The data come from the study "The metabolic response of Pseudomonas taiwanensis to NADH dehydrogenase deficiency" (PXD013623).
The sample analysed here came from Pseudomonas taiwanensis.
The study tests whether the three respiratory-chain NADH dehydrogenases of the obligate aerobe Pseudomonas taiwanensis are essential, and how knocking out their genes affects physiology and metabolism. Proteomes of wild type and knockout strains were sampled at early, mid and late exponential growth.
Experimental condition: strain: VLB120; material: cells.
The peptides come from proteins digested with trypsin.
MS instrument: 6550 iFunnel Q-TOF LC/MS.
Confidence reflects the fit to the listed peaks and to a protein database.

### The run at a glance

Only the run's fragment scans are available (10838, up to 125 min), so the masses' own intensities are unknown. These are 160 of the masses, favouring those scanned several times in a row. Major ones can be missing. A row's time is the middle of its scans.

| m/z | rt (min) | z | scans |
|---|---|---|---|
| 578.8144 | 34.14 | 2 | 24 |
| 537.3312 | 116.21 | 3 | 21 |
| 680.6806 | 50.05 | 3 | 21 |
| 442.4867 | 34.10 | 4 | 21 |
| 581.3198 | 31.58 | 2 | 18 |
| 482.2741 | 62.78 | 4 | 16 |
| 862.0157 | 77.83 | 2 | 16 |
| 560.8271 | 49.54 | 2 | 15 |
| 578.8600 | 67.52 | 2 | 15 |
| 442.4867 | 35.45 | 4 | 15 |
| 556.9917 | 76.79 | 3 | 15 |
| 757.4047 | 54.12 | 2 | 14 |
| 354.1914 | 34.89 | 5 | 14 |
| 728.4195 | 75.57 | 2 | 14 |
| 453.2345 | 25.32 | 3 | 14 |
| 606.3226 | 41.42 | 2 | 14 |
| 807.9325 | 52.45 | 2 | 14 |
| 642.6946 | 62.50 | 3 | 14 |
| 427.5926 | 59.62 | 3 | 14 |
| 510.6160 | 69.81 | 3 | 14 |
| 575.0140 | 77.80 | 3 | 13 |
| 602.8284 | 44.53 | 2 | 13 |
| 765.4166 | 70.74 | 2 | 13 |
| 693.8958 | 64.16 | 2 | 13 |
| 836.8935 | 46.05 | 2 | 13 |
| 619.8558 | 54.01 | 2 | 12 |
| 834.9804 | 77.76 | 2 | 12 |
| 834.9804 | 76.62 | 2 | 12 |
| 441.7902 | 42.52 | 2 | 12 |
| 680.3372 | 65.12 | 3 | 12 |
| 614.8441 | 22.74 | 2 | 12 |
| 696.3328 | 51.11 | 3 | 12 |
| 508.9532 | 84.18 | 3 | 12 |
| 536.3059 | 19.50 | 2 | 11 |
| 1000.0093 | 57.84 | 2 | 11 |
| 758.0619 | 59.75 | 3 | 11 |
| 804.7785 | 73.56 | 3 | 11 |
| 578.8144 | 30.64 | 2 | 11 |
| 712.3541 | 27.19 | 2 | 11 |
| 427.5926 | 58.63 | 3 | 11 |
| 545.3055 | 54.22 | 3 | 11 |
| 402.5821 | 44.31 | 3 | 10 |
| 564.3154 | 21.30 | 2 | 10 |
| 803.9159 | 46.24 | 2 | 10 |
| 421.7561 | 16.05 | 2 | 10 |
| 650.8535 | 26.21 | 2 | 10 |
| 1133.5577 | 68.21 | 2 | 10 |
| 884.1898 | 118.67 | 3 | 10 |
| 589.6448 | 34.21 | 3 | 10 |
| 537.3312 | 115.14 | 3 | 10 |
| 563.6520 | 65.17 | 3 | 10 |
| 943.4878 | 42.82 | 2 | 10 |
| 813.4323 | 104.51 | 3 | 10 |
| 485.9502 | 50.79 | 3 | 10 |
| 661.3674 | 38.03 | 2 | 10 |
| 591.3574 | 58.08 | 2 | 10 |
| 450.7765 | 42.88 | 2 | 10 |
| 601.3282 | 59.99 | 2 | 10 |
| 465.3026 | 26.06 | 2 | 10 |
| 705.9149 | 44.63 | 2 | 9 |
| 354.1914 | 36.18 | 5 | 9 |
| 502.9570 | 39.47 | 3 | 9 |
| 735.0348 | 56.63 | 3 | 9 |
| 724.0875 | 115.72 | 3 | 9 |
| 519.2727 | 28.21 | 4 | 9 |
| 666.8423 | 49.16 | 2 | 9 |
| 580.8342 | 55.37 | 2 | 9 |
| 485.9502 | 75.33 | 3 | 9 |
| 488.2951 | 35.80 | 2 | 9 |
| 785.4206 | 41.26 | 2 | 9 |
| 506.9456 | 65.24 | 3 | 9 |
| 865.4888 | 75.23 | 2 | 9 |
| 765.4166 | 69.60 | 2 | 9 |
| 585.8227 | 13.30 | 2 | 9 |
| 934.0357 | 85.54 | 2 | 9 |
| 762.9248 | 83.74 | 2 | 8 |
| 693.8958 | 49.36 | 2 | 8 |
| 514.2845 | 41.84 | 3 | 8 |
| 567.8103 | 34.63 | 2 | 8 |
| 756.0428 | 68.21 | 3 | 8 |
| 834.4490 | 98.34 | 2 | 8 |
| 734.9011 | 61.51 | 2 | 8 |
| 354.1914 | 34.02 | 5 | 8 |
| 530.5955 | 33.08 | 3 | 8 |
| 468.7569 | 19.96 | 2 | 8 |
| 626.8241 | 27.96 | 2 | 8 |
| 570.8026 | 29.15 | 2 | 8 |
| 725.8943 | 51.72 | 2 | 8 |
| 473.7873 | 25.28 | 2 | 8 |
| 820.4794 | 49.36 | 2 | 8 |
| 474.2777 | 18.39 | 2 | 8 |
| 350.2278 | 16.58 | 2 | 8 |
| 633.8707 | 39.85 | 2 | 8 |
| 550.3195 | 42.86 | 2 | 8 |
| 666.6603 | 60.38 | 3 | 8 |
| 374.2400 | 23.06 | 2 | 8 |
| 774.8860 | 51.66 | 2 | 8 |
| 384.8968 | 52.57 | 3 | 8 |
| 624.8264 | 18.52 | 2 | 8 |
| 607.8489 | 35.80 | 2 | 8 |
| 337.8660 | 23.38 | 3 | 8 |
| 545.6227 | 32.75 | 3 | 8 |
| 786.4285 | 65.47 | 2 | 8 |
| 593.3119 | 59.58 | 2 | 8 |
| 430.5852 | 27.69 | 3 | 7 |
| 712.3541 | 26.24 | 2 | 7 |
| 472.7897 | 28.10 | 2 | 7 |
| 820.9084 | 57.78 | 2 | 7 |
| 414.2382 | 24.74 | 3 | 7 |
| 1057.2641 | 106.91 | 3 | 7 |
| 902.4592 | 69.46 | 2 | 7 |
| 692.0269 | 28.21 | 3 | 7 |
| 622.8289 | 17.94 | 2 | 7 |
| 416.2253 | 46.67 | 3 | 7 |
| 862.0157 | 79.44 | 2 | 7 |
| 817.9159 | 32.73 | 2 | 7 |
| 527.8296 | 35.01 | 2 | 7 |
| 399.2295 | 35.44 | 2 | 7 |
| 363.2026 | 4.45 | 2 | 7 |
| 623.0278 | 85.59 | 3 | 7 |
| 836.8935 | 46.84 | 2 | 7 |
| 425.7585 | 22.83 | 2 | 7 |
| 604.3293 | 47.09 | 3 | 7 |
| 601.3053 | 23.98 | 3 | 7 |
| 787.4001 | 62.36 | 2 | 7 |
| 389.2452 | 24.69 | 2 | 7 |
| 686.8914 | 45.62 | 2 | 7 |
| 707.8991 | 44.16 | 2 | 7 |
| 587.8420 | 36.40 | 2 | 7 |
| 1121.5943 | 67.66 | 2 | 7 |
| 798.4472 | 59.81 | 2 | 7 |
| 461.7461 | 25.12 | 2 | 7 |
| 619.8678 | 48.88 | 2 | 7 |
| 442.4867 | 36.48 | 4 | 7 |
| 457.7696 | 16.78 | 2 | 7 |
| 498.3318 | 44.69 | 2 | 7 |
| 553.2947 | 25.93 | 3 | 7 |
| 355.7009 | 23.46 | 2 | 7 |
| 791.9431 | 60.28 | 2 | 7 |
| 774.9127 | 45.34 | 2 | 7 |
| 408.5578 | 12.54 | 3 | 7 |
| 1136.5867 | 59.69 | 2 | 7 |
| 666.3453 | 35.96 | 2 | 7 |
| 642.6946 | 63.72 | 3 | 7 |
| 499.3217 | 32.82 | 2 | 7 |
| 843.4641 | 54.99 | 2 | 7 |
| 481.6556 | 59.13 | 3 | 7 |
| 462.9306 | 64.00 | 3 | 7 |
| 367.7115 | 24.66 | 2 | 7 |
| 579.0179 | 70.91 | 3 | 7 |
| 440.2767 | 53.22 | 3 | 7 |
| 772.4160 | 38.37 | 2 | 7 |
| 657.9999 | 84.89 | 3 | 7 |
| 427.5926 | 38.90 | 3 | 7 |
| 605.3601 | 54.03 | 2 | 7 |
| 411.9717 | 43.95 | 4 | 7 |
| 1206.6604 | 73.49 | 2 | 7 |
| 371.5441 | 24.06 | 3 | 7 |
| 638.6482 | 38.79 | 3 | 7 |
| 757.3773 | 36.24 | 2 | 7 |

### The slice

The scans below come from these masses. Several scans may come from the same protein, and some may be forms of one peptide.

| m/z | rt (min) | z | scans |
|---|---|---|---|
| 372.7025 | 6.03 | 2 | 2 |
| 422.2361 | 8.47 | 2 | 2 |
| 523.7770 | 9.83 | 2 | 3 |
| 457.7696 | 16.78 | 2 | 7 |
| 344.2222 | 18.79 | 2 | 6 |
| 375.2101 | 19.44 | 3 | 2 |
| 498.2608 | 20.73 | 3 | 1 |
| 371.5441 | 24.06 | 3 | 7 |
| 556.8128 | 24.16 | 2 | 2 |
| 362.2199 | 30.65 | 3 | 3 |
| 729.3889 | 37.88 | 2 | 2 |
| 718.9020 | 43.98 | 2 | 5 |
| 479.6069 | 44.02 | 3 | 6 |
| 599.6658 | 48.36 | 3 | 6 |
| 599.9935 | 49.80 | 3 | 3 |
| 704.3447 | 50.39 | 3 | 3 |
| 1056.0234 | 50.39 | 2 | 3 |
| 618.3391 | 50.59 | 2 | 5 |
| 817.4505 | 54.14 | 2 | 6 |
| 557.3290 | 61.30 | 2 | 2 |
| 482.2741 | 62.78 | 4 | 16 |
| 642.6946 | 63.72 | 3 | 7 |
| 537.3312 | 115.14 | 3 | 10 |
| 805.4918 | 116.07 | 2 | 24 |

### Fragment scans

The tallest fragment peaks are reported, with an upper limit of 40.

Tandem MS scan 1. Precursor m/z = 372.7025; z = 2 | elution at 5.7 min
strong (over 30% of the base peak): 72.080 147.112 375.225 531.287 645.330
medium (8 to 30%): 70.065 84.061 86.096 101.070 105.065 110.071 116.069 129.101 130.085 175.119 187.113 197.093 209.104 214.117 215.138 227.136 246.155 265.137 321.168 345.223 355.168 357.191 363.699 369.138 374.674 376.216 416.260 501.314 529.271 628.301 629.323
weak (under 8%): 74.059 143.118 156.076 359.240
Sequence: VNDAVAR (firm, 99%)
From: Glucose-6-phosphate 1-dehydrogenase (zwf, A0ABR6V5F3)
Peak identities: 175.119 [y1], 246.155 [y2], 345.223 [y3], 416.260 [y4], 531.287 [y5], 645.330 [y6], 214.117 [b2], 628.301 [y6-NH3], 197.093 [b2-NH3], 363.699 [parent-H2O++], 72.080 [V immonium]

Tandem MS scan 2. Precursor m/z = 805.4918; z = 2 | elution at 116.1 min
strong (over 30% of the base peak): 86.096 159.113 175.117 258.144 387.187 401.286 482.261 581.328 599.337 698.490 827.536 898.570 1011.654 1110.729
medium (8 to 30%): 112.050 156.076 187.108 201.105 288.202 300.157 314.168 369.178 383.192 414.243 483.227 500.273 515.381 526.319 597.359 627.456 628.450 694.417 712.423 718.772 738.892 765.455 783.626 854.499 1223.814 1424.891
Sequence: SVAELVLAEAILLLR (firm, 99%)
From: D-3-phosphoglycerate dehydrogenase (serA, A0ABR6VA89)
Peak identities: 175.117 [y1], 288.202 [y2], 401.286 [y3], 627.456 [y5], 698.490 [y6], 827.536 [y7], 898.570 [y8], 1011.654 [y9], 1110.729 [y10], 1223.814 [y11], 187.108 [b2], 258.144 [b3], 387.187 [b4], 500.273 [b5], 599.337 [b6], 712.423 [b7], 369.178 [b4-H2O], 482.261 [b5-H2O], 581.328 [b6-H2O], 694.417 [b7-H2O], 765.455 [b8-H2O], 159.113 [a2], 300.157 [internal VAE], 314.168 [internal AEL], 86.096 [L/I immonium]

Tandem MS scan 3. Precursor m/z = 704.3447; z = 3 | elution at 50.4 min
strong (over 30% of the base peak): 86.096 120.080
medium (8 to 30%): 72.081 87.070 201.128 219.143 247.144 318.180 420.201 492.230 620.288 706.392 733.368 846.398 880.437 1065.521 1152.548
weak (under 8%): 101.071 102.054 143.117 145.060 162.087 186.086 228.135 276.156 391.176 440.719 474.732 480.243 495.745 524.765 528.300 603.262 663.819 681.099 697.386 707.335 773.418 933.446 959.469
Sequence: VFAEN[Deamidated]GINISGQFLQTDEK (fair, 80%); or VFAENGIN[Deamidated]ISGQFLQTDEK (speculative, 15%)
From: D-3-phosphoglycerate dehydrogenase (serA, A0ABR6VA89)
Peak identities (first sequence): 276.156 [y2], 391.176 [y3], 492.230 [y4], 620.288 [y5], 733.368 [y6], 880.437 [y7], 440.719 [y7++], 1065.521 [y9], 1152.548 [y10], 247.144 [b2], 318.180 [b3], 846.398 [b8], 959.469 [b9], 603.262 [y5-NH3], 495.745 [y8-H2O++], 145.060 [internal SG], 186.086 [internal GQ], 228.135 [internal IN], 72.081 [V immonium], 86.096 [L/I immonium], 101.071 [Q immonium], 102.054 [E immonium], 120.080 [F immonium]

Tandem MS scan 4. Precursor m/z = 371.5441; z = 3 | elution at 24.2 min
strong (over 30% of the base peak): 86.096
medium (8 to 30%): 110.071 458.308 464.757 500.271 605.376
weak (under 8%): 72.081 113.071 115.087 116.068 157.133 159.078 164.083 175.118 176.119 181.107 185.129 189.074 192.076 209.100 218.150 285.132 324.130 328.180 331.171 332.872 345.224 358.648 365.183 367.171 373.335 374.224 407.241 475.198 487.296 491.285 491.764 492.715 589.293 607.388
Sequence: IADAHFIGIR (firm, 99%)
From: D-3-phosphoglycerate dehydrogenase (serA, A0ABR6VA89)
Peak identities: 175.118 [y1], 345.224 [y3], 458.308 [y4], 605.376 [y5], 407.241 [y7++], 464.757 [y8++], 500.271 [y9++], 185.129 [b2], 491.764 [y9-NH3++], 157.133 [a2], 285.132 [internal HF], 324.130 [internal DAH], 86.096 [L/I immonium], 110.071 [H immonium]

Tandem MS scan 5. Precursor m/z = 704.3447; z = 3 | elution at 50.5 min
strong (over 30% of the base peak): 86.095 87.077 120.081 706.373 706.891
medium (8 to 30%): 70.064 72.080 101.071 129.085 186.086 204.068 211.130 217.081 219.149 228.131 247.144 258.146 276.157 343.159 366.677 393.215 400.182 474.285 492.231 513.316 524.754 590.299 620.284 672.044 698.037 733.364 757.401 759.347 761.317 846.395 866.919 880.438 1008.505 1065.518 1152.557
Sequence: VFAEN[Deamidated]GINISGQFLQTDEK (fair, 70%); or VFAENGIN[Deamidated]ISGQFLQTDEK (speculative, 20%)
From: D-3-phosphoglycerate dehydrogenase (serA, A0ABR6VA89)
Peak identities (first sequence): 276.157 [y2], 492.231 [y4], 620.284 [y5], 733.364 [y6], 880.438 [y7], 1008.505 [y8], 1065.518 [y9], 1152.557 [y10], 247.144 [b2], 846.395 [b8], 258.146 [y2-H2O], 524.754 [y9-NH3++], 219.149 [a2], 186.086 [internal GQ], 217.081 [internal TD], 400.182 [internal N[Deamidated]GIN], 72.080 [V immonium], 86.095 [L/I immonium], 101.071 [Q immonium], 120.081 [F immonium]

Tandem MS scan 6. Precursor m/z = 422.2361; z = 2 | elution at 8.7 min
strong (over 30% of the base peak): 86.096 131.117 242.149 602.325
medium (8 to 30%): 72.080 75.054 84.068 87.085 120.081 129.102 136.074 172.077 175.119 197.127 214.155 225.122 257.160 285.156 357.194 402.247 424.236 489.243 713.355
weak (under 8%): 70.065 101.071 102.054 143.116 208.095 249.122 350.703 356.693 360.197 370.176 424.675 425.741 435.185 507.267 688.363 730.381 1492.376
Sequence: LQLEANR (good, 90%)
From: Efflux RND transporter periplasmic adaptor subunit (HU747_08145, A0ABR6V4Z0)
Peak identities: 175.119 [y1], 360.197 [y3], 489.243 [y4], 602.325 [y5], 730.381 [y6], 242.149 [b2], 713.355 [y6-NH3], 356.693 [y6-H2O++], 225.122 [b2-NH3], 214.155 [a2], 86.096 [L/I immonium], 101.071 [Q immonium], 102.054 [E immonium]

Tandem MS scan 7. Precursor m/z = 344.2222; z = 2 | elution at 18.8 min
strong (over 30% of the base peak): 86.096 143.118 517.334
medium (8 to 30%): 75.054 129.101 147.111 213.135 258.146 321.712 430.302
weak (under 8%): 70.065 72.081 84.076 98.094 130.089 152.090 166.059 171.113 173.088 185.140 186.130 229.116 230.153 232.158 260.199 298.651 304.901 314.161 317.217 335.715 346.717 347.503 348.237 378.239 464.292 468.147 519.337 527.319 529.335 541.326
Sequence: LGSIGLK (firm, 98%)
From: Probable proton/glutamate-aspartate symporter (gltP, A0ABR6V6K2)
Peak identities: 147.111 [y1], 260.199 [y2], 317.217 [y3], 430.302 [y4], 517.334 [y5], 171.113 [b2], 258.146 [b3], 541.326 [b6], 129.101 [y1-H2O], 143.118 [a2], 230.153 [a3], 335.715 [parent-NH3++], 86.096 [L/I immonium]

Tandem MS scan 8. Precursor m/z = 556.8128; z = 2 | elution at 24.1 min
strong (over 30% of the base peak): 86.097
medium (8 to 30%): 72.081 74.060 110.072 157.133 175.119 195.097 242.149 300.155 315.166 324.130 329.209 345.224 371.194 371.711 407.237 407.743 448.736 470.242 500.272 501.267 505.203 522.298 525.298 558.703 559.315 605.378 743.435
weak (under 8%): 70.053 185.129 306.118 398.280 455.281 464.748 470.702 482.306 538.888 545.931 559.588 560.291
The same neutral mass as scan 4, in a different charge state and at about the same time. Recurring here: scan 4's b2, y1, y3, y5, y7++, y8++ and y9++.
Sequence: IADAHFIGIR (firm, 99%)
From: D-3-phosphoglycerate dehydrogenase (serA, A0ABR6VA89)
Peak identities: 175.119 [y1], 345.224 [y3], 605.378 [y5], 407.237 [y7++], 464.748 [y8++], 500.272 [y9++], 185.129 [b2], 300.155 [b3], 371.194 [b4], 157.133 [a2], 324.130 [internal DAH], 86.097 [L/I immonium], 110.072 [H immonium]

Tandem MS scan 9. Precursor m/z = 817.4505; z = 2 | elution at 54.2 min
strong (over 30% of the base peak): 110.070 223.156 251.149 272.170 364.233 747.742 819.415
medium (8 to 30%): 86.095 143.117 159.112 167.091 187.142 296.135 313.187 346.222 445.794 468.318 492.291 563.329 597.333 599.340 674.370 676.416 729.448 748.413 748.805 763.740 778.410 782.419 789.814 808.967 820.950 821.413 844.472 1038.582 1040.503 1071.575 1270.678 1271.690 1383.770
Sequence: HLIGAAIDVFPVEPR (firm, 99%)
From: D-3-phosphoglycerate dehydrogenase (serA, A0ABR6VA89)
Peak identities: 272.170 [y2], 597.333 [y5], 1071.575 [y9], 1270.678 [y12], 1383.770 [y13], 251.149 [b2], 364.233 [b3], 492.291 [b5], 563.329 [b6], 676.416 [b7], 346.222 [b3-H2O], 223.156 [a2], 313.187 [internal IGAA], 86.095 [L/I immonium], 110.070 [H immonium], 1271.690 [y12 isotope]

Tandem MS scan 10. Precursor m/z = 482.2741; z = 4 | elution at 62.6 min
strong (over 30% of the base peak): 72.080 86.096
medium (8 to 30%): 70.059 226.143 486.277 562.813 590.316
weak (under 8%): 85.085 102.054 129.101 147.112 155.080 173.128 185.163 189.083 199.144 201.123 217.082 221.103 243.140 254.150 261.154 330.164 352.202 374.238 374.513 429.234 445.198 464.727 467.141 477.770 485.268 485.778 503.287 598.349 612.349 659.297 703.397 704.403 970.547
Sequence: LLHIHENIPGVLSEINK (firm, 99%)
From: D-3-phosphoglycerate dehydrogenase (serA, A0ABR6VA89)
Peak identities: 147.112 [y1], 261.154 [y2], 374.238 [y3], 503.287 [y4], 590.316 [y5], 703.397 [y6], 352.202 [y6++], 429.234 [b7++], 970.547 [b8], 485.778 [b8++], 562.813 [b10++], 612.349 [b11++], 129.101 [y1-H2O], 485.268 [y4-H2O], 243.140 [y4-H2O++], 477.770 [parent-H2O++++], 155.080 [internal PG], 173.128 [internal LS-CO], 201.123 [internal LS], 217.082 [internal SE], 254.150 [internal PGV], 330.164 [internal LSE], 72.080 [V immonium], 86.096 [L/I immonium], 102.054 [E immonium]

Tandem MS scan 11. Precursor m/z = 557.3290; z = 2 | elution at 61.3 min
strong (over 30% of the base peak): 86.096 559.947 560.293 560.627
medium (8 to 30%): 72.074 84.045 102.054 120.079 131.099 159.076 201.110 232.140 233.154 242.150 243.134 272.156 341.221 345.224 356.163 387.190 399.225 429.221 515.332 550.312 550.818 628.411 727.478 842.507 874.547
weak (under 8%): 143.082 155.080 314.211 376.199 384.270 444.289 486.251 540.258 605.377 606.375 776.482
Sequence: SAIDVLAVLGR (firm, 99%)
From: Intermembrane phospholipid transport system permease protein MlaE (mlaE, A0A7L9GI93)
Peak identities: 232.140 [y2], 345.224 [y3], 444.289 [y4], 515.332 [y5], 628.411 [y6], 727.478 [y7], 842.507 [y8], 159.076 [b2], 272.156 [b3], 387.190 [b4], 486.251 [b5], 399.225 [internal AIDV], 86.096 [L/I immonium]

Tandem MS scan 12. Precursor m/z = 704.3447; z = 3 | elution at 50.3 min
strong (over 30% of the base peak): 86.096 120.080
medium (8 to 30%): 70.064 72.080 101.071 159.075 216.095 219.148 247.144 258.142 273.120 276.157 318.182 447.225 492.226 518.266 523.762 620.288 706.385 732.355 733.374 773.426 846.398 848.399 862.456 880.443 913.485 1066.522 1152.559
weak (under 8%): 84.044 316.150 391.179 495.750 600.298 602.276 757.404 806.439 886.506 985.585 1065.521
Sequence: VFAEN[Deamidated]GINISGQFLQTDEK (good, 90%)
From: D-3-phosphoglycerate dehydrogenase (serA, A0ABR6VA89)
Peak identities: 276.157 [y2], 391.179 [y3], 492.226 [y4], 620.288 [y5], 733.374 [y6], 880.443 [y7], 1065.521 [y9], 1152.559 [y10], 247.144 [b2], 318.182 [b3], 447.225 [b4], 732.355 [b7], 846.398 [b8], 258.142 [y2-H2O], 602.276 [y5-H2O], 495.750 [y8-H2O++], 219.148 [a2], 273.120 [internal SGQ], 72.080 [V immonium], 84.044 [E-H2O immonium], 86.096 [L/I immonium], 101.071 [Q immonium], 120.080 [F immonium], 1066.522 [y9 isotope]

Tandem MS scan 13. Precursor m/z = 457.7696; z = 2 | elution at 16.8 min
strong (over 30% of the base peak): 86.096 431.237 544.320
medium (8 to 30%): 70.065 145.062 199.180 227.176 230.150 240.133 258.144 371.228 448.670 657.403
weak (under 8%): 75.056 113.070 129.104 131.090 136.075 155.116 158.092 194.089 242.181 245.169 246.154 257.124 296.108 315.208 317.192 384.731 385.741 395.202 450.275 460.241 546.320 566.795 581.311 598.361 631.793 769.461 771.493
Sequence: GSILINAAR (firm, 99%)
From: D-3-phosphoglycerate dehydrogenase (serA, A0ABR6VA89)
Peak identities: 246.154 [y2], 317.192 [y3], 431.237 [y4], 544.320 [y5], 657.403 [y6], 385.741 [y7++], 145.062 [b2], 258.144 [b3], 371.228 [b4], 598.361 [b6], 158.092 [y1-NH3], 240.133 [b3-H2O], 230.150 [a3], 199.180 [internal IL-CO], 227.176 [internal IL], 257.124 [internal NAA], 86.096 [L/I immonium]

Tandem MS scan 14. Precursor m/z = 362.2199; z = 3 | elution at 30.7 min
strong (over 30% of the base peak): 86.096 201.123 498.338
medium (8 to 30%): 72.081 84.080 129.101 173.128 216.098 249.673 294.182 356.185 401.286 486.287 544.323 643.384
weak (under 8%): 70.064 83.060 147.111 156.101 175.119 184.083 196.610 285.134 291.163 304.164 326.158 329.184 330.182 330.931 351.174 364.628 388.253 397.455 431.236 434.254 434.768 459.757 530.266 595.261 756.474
Sequence: LSQIVIHFK (firm, 99%)
From: Glucose-6-phosphate 1-dehydrogenase (zwf, A0ABR6V5F3)
Peak identities: 147.111 [y1], 294.182 [y2], 431.236 [y3], 544.323 [y4], 643.384 [y5], 756.474 [y6], 486.287 [y8++], 201.123 [b2], 329.184 [b3], 129.101 [y1-H2O], 434.254 [y7-NH3++], 173.128 [a2], 216.098 [internal SQ], 285.134 [internal HF], 72.081 [V immonium], 84.080 [K-NH3 immonium], 86.096 [L/I immonium]

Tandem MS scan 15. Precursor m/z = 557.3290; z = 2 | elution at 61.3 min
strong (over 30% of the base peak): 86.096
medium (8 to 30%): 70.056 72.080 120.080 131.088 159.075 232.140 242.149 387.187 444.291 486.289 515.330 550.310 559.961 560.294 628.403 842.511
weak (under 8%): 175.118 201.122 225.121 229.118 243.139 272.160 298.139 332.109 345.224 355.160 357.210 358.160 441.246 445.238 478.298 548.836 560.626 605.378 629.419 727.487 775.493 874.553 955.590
Same precursor as scan 11 and at about the same time. The peaks in common include that scan's b4, y2, y3, y4, y5, y6, y7 and y8.
Sequence: SAIDVLAVLGR (firm, 99%)
From: Intermembrane phospholipid transport system permease protein MlaE (mlaE, A0A7L9GI93)
Peak identities: 175.118 [y1], 232.140 [y2], 345.224 [y3], 444.291 [y4], 515.330 [y5], 628.403 [y6], 727.487 [y7], 842.511 [y8], 955.590 [y9], 478.298 [y9++], 159.075 [b2], 272.160 [b3], 387.187 [b4], 201.122 [internal ID-CO], 229.118 [internal ID], 72.080 [V immonium], 86.096 [L/I immonium]

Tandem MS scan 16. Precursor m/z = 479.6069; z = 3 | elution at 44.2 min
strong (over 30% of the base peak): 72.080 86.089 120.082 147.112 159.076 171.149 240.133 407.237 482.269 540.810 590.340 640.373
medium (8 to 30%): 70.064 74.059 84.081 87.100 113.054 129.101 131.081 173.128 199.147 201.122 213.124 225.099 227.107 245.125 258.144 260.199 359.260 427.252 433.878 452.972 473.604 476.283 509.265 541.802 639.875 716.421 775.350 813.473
Sequence: GTVVELDHLAAAIK (good, 90%)
From: D-3-phosphoglycerate dehydrogenase (serA, A0ABR6VA89)
Peak identities: 147.112 [y1], 74.059 [y1++], 260.199 [y2], 476.283 [y9++], 540.810 [y10++], 590.340 [y11++], 639.875 [y12++], 159.076 [b2], 258.144 [b3], 129.101 [y1-H2O], 240.133 [b3-H2O], 509.265 [b10-H2O++], 131.081 [a2], 473.604 [parent-H2O+++], 173.128 [internal TV-CO], 201.122 [internal TV], 72.080 [V immonium], 84.081 [K-NH3 immonium], 640.373 [y12++ isotope]

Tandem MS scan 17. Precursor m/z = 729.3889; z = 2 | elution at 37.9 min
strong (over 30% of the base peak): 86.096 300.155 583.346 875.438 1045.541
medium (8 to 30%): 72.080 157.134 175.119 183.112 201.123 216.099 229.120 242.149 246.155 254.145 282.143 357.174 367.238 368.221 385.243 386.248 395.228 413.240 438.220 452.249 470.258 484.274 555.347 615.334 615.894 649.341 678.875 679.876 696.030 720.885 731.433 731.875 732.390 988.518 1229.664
Sequence: EVAIGLPEQQFAR (firm, 99%)
From: Efflux RND transporter periplasmic adaptor subunit (HU747_08145, A0ABR6V4Z0)
Peak identities: 175.119 [y1], 246.155 [y2], 649.341 [y5], 875.438 [y7], 438.220 [y7++], 988.518 [y8], 1045.541 [y9], 1229.664 [y11], 615.334 [y11++], 229.120 [b2], 300.155 [b3], 413.240 [b4], 470.258 [b5], 583.346 [b6], 282.143 [b3-H2O], 395.228 [b4-H2O], 452.249 [b5-H2O], 201.123 [a2], 385.243 [a4], 555.347 [a6], 720.885 [parent-NH3++], 242.149 [internal AIG], 72.080 [V immonium], 86.096 [L/I immonium]

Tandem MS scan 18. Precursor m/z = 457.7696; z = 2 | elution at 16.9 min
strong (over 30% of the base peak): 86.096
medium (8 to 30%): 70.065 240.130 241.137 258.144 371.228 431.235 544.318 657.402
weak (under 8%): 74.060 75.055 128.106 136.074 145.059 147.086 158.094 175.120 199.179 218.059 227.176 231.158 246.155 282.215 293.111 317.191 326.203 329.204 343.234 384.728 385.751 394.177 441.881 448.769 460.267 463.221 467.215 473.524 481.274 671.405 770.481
Same precursor as scan 13 and at about the same time. Recurring here: scan 13's b3, b4, y2, y3, y4, y5, y6 and y7++.
Sequence: GSILINAAR (firm, 99%)
From: D-3-phosphoglycerate dehydrogenase (serA, A0ABR6VA89)
Peak identities: 175.120 [y1], 246.155 [y2], 317.191 [y3], 431.235 [y4], 544.318 [y5], 657.402 [y6], 329.204 [y6++], 770.481 [y7], 385.751 [y7++], 145.059 [b2], 258.144 [b3], 371.228 [b4], 158.094 [y1-NH3], 240.130 [b3-H2O], 343.234 [a4], 448.769 [parent-H2O++], 199.179 [internal IL-CO], 227.176 [internal IL], 86.096 [L/I immonium]

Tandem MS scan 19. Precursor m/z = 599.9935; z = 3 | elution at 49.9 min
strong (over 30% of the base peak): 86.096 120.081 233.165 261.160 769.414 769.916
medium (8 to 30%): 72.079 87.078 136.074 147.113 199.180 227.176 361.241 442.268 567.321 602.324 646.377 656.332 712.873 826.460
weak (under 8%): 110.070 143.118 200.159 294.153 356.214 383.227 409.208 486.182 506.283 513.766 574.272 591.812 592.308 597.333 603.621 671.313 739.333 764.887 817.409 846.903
Sequence: FLLLEGVHQN[Deamidated]AVDTLK (good, 85%); or FLLLEGVHQ[Deamidated]NAVDTLK (speculative, 10%)
From: D-3-phosphoglycerate dehydrogenase (serA, A0ABR6VA89)
Peak identities (first sequence): 147.113 [y1], 361.241 [y3], 646.377 [y6], 513.766 [y9++], 591.812 [y11++], 656.332 [y12++], 712.873 [y13++], 769.414 [y14++], 261.160 [b2], 233.165 [a2], 199.180 [internal LL-CO], 227.176 [internal LL], 72.079 [V immonium], 86.096 [L/I immonium], 110.070 [H immonium], 120.081 [F immonium], 592.308 [y11++ isotope], 769.916 [y14++ isotope]

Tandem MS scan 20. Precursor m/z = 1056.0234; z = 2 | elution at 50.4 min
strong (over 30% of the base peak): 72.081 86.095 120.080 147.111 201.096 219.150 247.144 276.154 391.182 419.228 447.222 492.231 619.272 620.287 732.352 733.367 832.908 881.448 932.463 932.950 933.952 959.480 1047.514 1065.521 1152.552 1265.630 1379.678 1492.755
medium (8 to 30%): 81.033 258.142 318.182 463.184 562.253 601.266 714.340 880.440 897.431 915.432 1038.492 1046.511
Sequence: unknown

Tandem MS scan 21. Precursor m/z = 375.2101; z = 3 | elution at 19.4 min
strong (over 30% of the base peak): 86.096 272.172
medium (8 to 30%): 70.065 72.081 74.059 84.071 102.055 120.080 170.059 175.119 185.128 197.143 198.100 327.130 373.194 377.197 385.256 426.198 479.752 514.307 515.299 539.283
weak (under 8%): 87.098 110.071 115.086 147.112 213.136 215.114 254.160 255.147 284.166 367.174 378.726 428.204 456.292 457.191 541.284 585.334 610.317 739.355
Sequence: unidentified

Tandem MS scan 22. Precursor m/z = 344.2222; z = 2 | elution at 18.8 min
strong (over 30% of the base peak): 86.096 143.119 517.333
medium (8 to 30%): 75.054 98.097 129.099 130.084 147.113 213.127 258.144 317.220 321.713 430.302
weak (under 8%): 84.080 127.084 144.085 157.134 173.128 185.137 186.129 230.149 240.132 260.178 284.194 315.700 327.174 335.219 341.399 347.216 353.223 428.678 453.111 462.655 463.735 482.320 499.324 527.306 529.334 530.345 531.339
Same precursor as scan 7 and at about the same time. Shared peaks include that scan's b3, y1, y3, y4 and y5.
Sequence: LGSIGLK (fair, 80%)
From: Probable proton/glutamate-aspartate symporter (gltP, A0ABR6V6K2), if the peptide is right
Peak identities: 147.113 [y1], 317.220 [y3], 430.302 [y4], 517.333 [y5], 258.144 [b3], 130.084 [y1-NH3], 499.324 [y5-H2O], 240.132 [b3-H2O], 143.119 [a2], 230.149 [a3], 335.219 [parent-H2O++], 284.194 [internal IGL], 84.080 [K-NH3 immonium], 86.096 [L/I immonium]

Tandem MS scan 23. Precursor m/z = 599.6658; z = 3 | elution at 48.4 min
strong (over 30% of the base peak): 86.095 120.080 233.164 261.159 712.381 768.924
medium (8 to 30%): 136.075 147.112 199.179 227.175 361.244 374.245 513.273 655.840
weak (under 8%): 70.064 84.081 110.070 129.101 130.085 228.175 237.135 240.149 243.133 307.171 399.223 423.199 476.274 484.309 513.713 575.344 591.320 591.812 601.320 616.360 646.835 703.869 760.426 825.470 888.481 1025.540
Relative to scan 19, this peptide measures about 0.98 Da lighter. Shared peaks include scan 19's b2, y1 and y3. Moved by the same mass, divided by the ion's charge: scan 19's y9++ to 513.273, y11++ to 591.320, y12++ to 655.840, y13++ to 712.381, y14++ to 768.924.
Sequence: FLLLEGVHQNAVDTLK (firm, 99%)
From: D-3-phosphoglycerate dehydrogenase (serA, A0ABR6VA89)
Peak identities: 147.112 [y1], 361.244 [y3], 476.274 [y4], 575.344 [y5], 760.426 [y7], 888.481 [y8], 1025.540 [y9], 513.273 [y9++], 591.320 [y11++], 655.840 [y12++], 712.381 [y13++], 768.924 [y14++], 825.470 [y15++], 261.159 [b2], 374.245 [b3], 129.101 [y1-H2O], 130.085 [y1-NH3], 646.835 [y12-H2O++], 703.869 [y13-NH3++], 233.164 [a2], 199.179 [internal LL-CO], 227.175 [internal LL], 237.135 [internal VH], 243.133 [internal LE], 399.223 [internal LEGV], 423.199 [internal EGVH], 84.081 [K-NH3 immonium], 86.095 [L/I immonium], 110.070 [H immonium], 120.080 [F immonium]

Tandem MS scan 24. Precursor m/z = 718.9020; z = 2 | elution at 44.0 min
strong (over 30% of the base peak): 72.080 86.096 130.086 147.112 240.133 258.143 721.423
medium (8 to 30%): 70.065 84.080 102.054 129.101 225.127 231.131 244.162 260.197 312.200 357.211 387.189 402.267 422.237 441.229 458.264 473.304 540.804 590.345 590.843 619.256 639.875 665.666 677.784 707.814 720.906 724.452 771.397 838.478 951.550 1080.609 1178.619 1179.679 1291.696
Same neutral mass as scan 16, in a different charge state and at about the same time. Shared peaks include that scan's b3, y1, y2, y10++, y11++ and y12++.
Sequence: GTVVELDHLAAAIK (firm, 99%)
From: D-3-phosphoglycerate dehydrogenase (serA, A0ABR6VA89)
Peak identities: 147.112 [y1], 260.197 [y2], 402.267 [y4], 473.304 [y5], 838.478 [y8], 951.550 [y9], 1080.609 [y10], 540.804 [y10++], 1179.679 [y11], 590.345 [y11++], 639.875 [y12++], 258.143 [b3], 357.211 [b4], 129.101 [y1-H2O], 130.086 [y1-NH3], 240.133 [b3-H2O], 72.080 [V immonium], 84.080 [K-NH3 immonium], 86.096 [L/I immonium], 102.054 [E immonium]

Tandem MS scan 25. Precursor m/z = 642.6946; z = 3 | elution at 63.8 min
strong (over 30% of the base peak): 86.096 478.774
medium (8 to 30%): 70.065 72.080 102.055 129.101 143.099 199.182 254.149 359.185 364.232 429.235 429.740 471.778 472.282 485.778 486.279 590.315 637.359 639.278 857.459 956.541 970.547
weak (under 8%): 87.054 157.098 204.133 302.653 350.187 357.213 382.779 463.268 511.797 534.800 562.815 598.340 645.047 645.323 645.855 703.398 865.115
The same neutral mass as scan 10, at another charge. Shared peaks include that scan's b7++, b8, b8++, b10++, y5 and y6.
Sequence: LLHIHENIPGVLSEINK (good, 90%)
From: D-3-phosphoglycerate dehydrogenase (serA, A0ABR6VA89)
Peak identities: 590.315 [y5], 703.398 [y6], 956.541 [y9], 478.774 [y9++], 364.232 [b3], 857.459 [b7], 429.235 [b7++], 970.547 [b8], 485.778 [b8++], 562.815 [b10++], 129.101 [y1-H2O], 357.213 [y3-NH3], 199.182 [a2], 157.098 [internal GV], 254.149 [internal PGV], 70.065 [P immonium], 72.080 [V immonium], 86.096 [L/I immonium], 102.055 [E immonium], 429.740 [b7++ isotope], 486.279 [b8++ isotope]

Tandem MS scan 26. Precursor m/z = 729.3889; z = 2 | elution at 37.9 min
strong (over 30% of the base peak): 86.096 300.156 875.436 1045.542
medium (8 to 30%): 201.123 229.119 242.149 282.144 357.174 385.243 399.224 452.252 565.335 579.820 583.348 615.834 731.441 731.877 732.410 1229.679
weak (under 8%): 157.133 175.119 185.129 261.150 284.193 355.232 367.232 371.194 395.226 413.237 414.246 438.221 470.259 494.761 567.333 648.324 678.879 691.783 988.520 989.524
Same precursor as scan 17 and at about the same time. Shared peaks include scan 17's b5, b6, y1, y7, y7++, y8, y9 and y11.
Sequence: EVAIGLPEQQFAR (firm, 99%)
From: Efflux RND transporter periplasmic adaptor subunit (HU747_08145, A0ABR6V4Z0)
Peak identities: 175.119 [y1], 875.436 [y7], 438.221 [y7++], 988.520 [y8], 494.761 [y8++], 1045.542 [y9], 579.820 [y10++], 1229.679 [y11], 229.119 [b2], 300.156 [b3], 413.237 [b4], 470.259 [b5], 583.348 [b6], 282.144 [b3-H2O], 395.226 [b4-H2O], 452.252 [b5-H2O], 565.335 [b6-H2O], 201.123 [a2], 385.243 [a4], 157.133 [internal AI-CO], 185.129 [internal AI], 242.149 [internal AIG], 355.232 [internal AIGL], 86.096 [L/I immonium]

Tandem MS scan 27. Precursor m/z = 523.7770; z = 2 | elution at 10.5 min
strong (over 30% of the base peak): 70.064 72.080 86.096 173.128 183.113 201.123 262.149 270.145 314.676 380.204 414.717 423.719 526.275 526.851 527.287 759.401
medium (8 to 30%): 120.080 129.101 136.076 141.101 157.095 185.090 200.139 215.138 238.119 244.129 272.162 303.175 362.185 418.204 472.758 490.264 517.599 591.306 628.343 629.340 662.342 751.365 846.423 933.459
Sequence: no confident match

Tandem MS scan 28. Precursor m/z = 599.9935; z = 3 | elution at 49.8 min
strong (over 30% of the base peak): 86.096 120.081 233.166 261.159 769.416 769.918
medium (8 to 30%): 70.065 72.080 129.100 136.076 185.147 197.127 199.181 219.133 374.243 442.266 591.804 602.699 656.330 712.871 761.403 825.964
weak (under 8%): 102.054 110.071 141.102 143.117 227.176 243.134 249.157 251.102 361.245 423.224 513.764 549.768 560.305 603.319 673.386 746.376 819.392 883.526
Same precursor as scan 19 and at about the same time. Shared peaks include that scan's b2, y3, y9++, y11++, y12++, y13++ and y14++.
Sequence: FLLLEGVHQN[Deamidated]AVDTLK (good, 90%)
From: D-3-phosphoglycerate dehydrogenase (serA, A0ABR6VA89)
Peak identities: 361.245 [y3], 761.403 [y7], 513.764 [y9++], 591.804 [y11++], 656.330 [y12++], 712.871 [y13++], 769.416 [y14++], 261.159 [b2], 374.243 [b3], 673.386 [b6], 129.100 [y1-H2O], 603.319 [b11-H2O++], 233.166 [a2], 199.181 [internal LL-CO], 227.176 [internal LL], 243.134 [internal LE], 72.080 [V immonium], 86.096 [L/I immonium], 102.054 [E immonium], 110.071 [H immonium], 120.081 [F immonium], 769.918 [y14++ isotope]

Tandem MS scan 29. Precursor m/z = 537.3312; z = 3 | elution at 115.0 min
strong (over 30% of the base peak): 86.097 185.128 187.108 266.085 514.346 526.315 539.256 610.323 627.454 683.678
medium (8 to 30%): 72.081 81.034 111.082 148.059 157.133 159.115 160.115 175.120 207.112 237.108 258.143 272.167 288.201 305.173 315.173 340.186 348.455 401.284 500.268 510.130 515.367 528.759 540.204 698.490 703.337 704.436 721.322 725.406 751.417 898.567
Same neutral mass as scan 2, at another charge. Shared peaks include scan 2's b3, b5, y1, y2, y3, y5, y6 and y8.
Sequence: SVAELVLAEAILLLR (firm, 99%)
From: D-3-phosphoglycerate dehydrogenase (serA, A0ABR6VA89)
Peak identities: 175.120 [y1], 288.201 [y2], 401.284 [y3], 627.454 [y5], 698.490 [y6], 898.567 [y8], 187.108 [b2], 258.143 [b3], 500.268 [b5], 159.115 [a2], 72.081 [V immonium], 86.097 [L/I immonium]

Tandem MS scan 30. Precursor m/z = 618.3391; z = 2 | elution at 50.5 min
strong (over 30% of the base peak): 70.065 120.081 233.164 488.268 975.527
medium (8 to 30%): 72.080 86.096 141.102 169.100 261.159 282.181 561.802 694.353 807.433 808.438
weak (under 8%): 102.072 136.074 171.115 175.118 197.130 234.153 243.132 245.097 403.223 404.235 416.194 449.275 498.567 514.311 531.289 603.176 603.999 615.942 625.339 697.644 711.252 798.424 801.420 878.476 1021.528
Sequence: LFPALYQLDR (firm, 99%)
From: Glucose-6-phosphate 1-dehydrogenase (zwf, A0ABR6V5F3)
Peak identities: 175.118 [y1], 531.289 [y4], 694.353 [y5], 807.433 [y6], 878.476 [y7], 975.527 [y8], 488.268 [y8++], 561.802 [y9++], 261.159 [b2], 233.164 [a2], 282.181 [internal PAL], 70.065 [P immonium], 86.096 [L/I immonium], 120.081 [F immonium], 136.074 [Y immonium]

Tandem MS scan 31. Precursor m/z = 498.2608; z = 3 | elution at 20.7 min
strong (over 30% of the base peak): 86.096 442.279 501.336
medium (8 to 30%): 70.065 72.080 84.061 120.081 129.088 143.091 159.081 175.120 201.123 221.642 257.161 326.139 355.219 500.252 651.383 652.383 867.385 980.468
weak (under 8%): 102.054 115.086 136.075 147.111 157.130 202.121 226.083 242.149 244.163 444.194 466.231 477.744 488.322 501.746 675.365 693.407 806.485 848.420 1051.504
Sequence: ADEVHTVDIAPAVR (good, 90%)
From: NH(3)-dependent NAD(+) synthetase (nadE, A0ABR6V392)
Peak identities: 175.120 [y1], 442.279 [y4], 221.642 [y4++], 257.161 [y5++], 867.385 [b8], 980.468 [b9], 1051.504 [b10], 70.065 [P immonium], 72.080 [V immonium], 86.096 [L/I immonium], 102.054 [E immonium]

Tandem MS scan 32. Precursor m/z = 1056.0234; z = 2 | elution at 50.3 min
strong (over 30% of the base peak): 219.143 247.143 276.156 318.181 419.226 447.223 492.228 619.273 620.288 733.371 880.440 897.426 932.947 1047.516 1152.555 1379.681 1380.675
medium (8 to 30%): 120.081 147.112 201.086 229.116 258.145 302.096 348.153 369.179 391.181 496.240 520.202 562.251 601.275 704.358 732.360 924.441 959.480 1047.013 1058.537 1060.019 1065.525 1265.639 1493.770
Same neutral mass as scan 12, in a different charge state and at about the same time. Shared peaks include scan 12's y2, y3, y4, y5, y6, y7, y9 and y10.
Sequence: VFAEN[Deamidated]GINISGQFLQTDEK (good, 90%)
From: D-3-phosphoglycerate dehydrogenase (serA, A0ABR6VA89)
Peak identities: 147.112 [y1], 276.156 [y2], 391.181 [y3], 492.228 [y4], 620.288 [y5], 733.371 [y6], 880.440 [y7], 1065.525 [y9], 1152.555 [y10], 1265.639 [y11], 1379.681 [y12], 897.426 [y16++], 932.947 [y17++], 247.143 [b2], 318.181 [b3], 447.223 [b4], 562.251 [b5], 619.273 [b6], 732.360 [b7], 959.480 [b9], 258.145 [y2-H2O], 924.441 [y17-NH3++], 419.226 [a4], 704.358 [a7], 1047.013 [parent-H2O++], 1047.516 [parent-NH3++], 201.086 [internal AE], 302.096 [internal EN[Deamidated]G], 348.153 [internal FAE], 120.081 [F immonium], 1380.675 [y12 isotope]

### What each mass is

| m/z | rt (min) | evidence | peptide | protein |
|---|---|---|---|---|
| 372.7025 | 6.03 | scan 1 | VNDAVAR | zwf |
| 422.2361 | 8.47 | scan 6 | LQLEANR | Efflux RND transporter periplasmic adaptor subunit (A0ABR6V4Z0) |
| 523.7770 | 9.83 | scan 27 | unassigned | - |
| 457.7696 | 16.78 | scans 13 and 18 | GSILINAAR | serA |
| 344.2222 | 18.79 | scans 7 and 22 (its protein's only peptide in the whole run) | LGSIGLK | gltP (rests on one peptide) |
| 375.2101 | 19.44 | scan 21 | unassigned | - |
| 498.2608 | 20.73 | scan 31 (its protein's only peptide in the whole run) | ADEVHTVDIAPAVR | nadE (rests on one peptide) |
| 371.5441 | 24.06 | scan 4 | IADAHFIGIR | serA |
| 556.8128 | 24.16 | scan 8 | IADAHFIGIR | serA |
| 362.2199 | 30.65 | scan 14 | LSQIVIHFK | zwf |
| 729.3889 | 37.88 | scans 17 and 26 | EVAIGLPEQQFAR | Efflux RND transporter periplasmic adaptor subunit (A0ABR6V4Z0) |
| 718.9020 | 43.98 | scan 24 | GTVVELDHLAAAIK | serA |
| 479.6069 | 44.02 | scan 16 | GTVVELDHLAAAIK | serA |
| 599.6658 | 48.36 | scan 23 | FLLLEGVHQNAVDTLK | serA |
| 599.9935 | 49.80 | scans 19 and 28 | FLLLEGVHQN[Deamidated]AVDTLK | serA |
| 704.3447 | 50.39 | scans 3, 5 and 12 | VFAEN[Deamidated]GINISGQFLQTDEK | serA |
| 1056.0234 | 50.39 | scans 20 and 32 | VFAEN[Deamidated]GINISGQFLQTDEK | serA |
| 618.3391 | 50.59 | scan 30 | LFPALYQLDR | zwf |
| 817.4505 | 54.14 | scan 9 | HLIGAAIDVFPVEPR | serA |
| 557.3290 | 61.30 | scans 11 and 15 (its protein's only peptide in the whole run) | SAIDVLAVLGR | mlaE (rests on one peptide) |
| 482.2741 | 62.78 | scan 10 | LLHIHENIPGVLSEINK | serA |
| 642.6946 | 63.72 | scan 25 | LLHIHENIPGVLSEINK | serA |
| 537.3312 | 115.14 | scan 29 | SVAELVLAEAILLLR | serA |
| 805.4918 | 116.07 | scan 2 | SVAELVLAEAILLLR | serA |

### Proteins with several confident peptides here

- Scans 1, 14 and 30: 3 peptides of Glucose-6-phosphate 1-dehydrogenase (zwf, A0ABR6V5F3). These scans cover residues 25-34, 157-163 and 343-351 of its 489 residues.
- Scans 2, 3, 4, 5, 8, 9, 10, 12, 13, 16, 18, 19, 23, 24, 25, 28, 29 and 32: 8 peptides of D-3-phosphoglycerate dehydrogenase (serA, A0ABR6VA89). These scans cover residues 13-28, 51-60, 111-125, 232-254, 257-271 and 341-376 of its 409 residues.
- Scans 6, 17 and 26: 2 peptides of Efflux RND transporter periplasmic adaptor subunit (HU747_08145, A0ABR6V4Z0). These scans cover residues 96-102 and 204-216 of its 366 residues.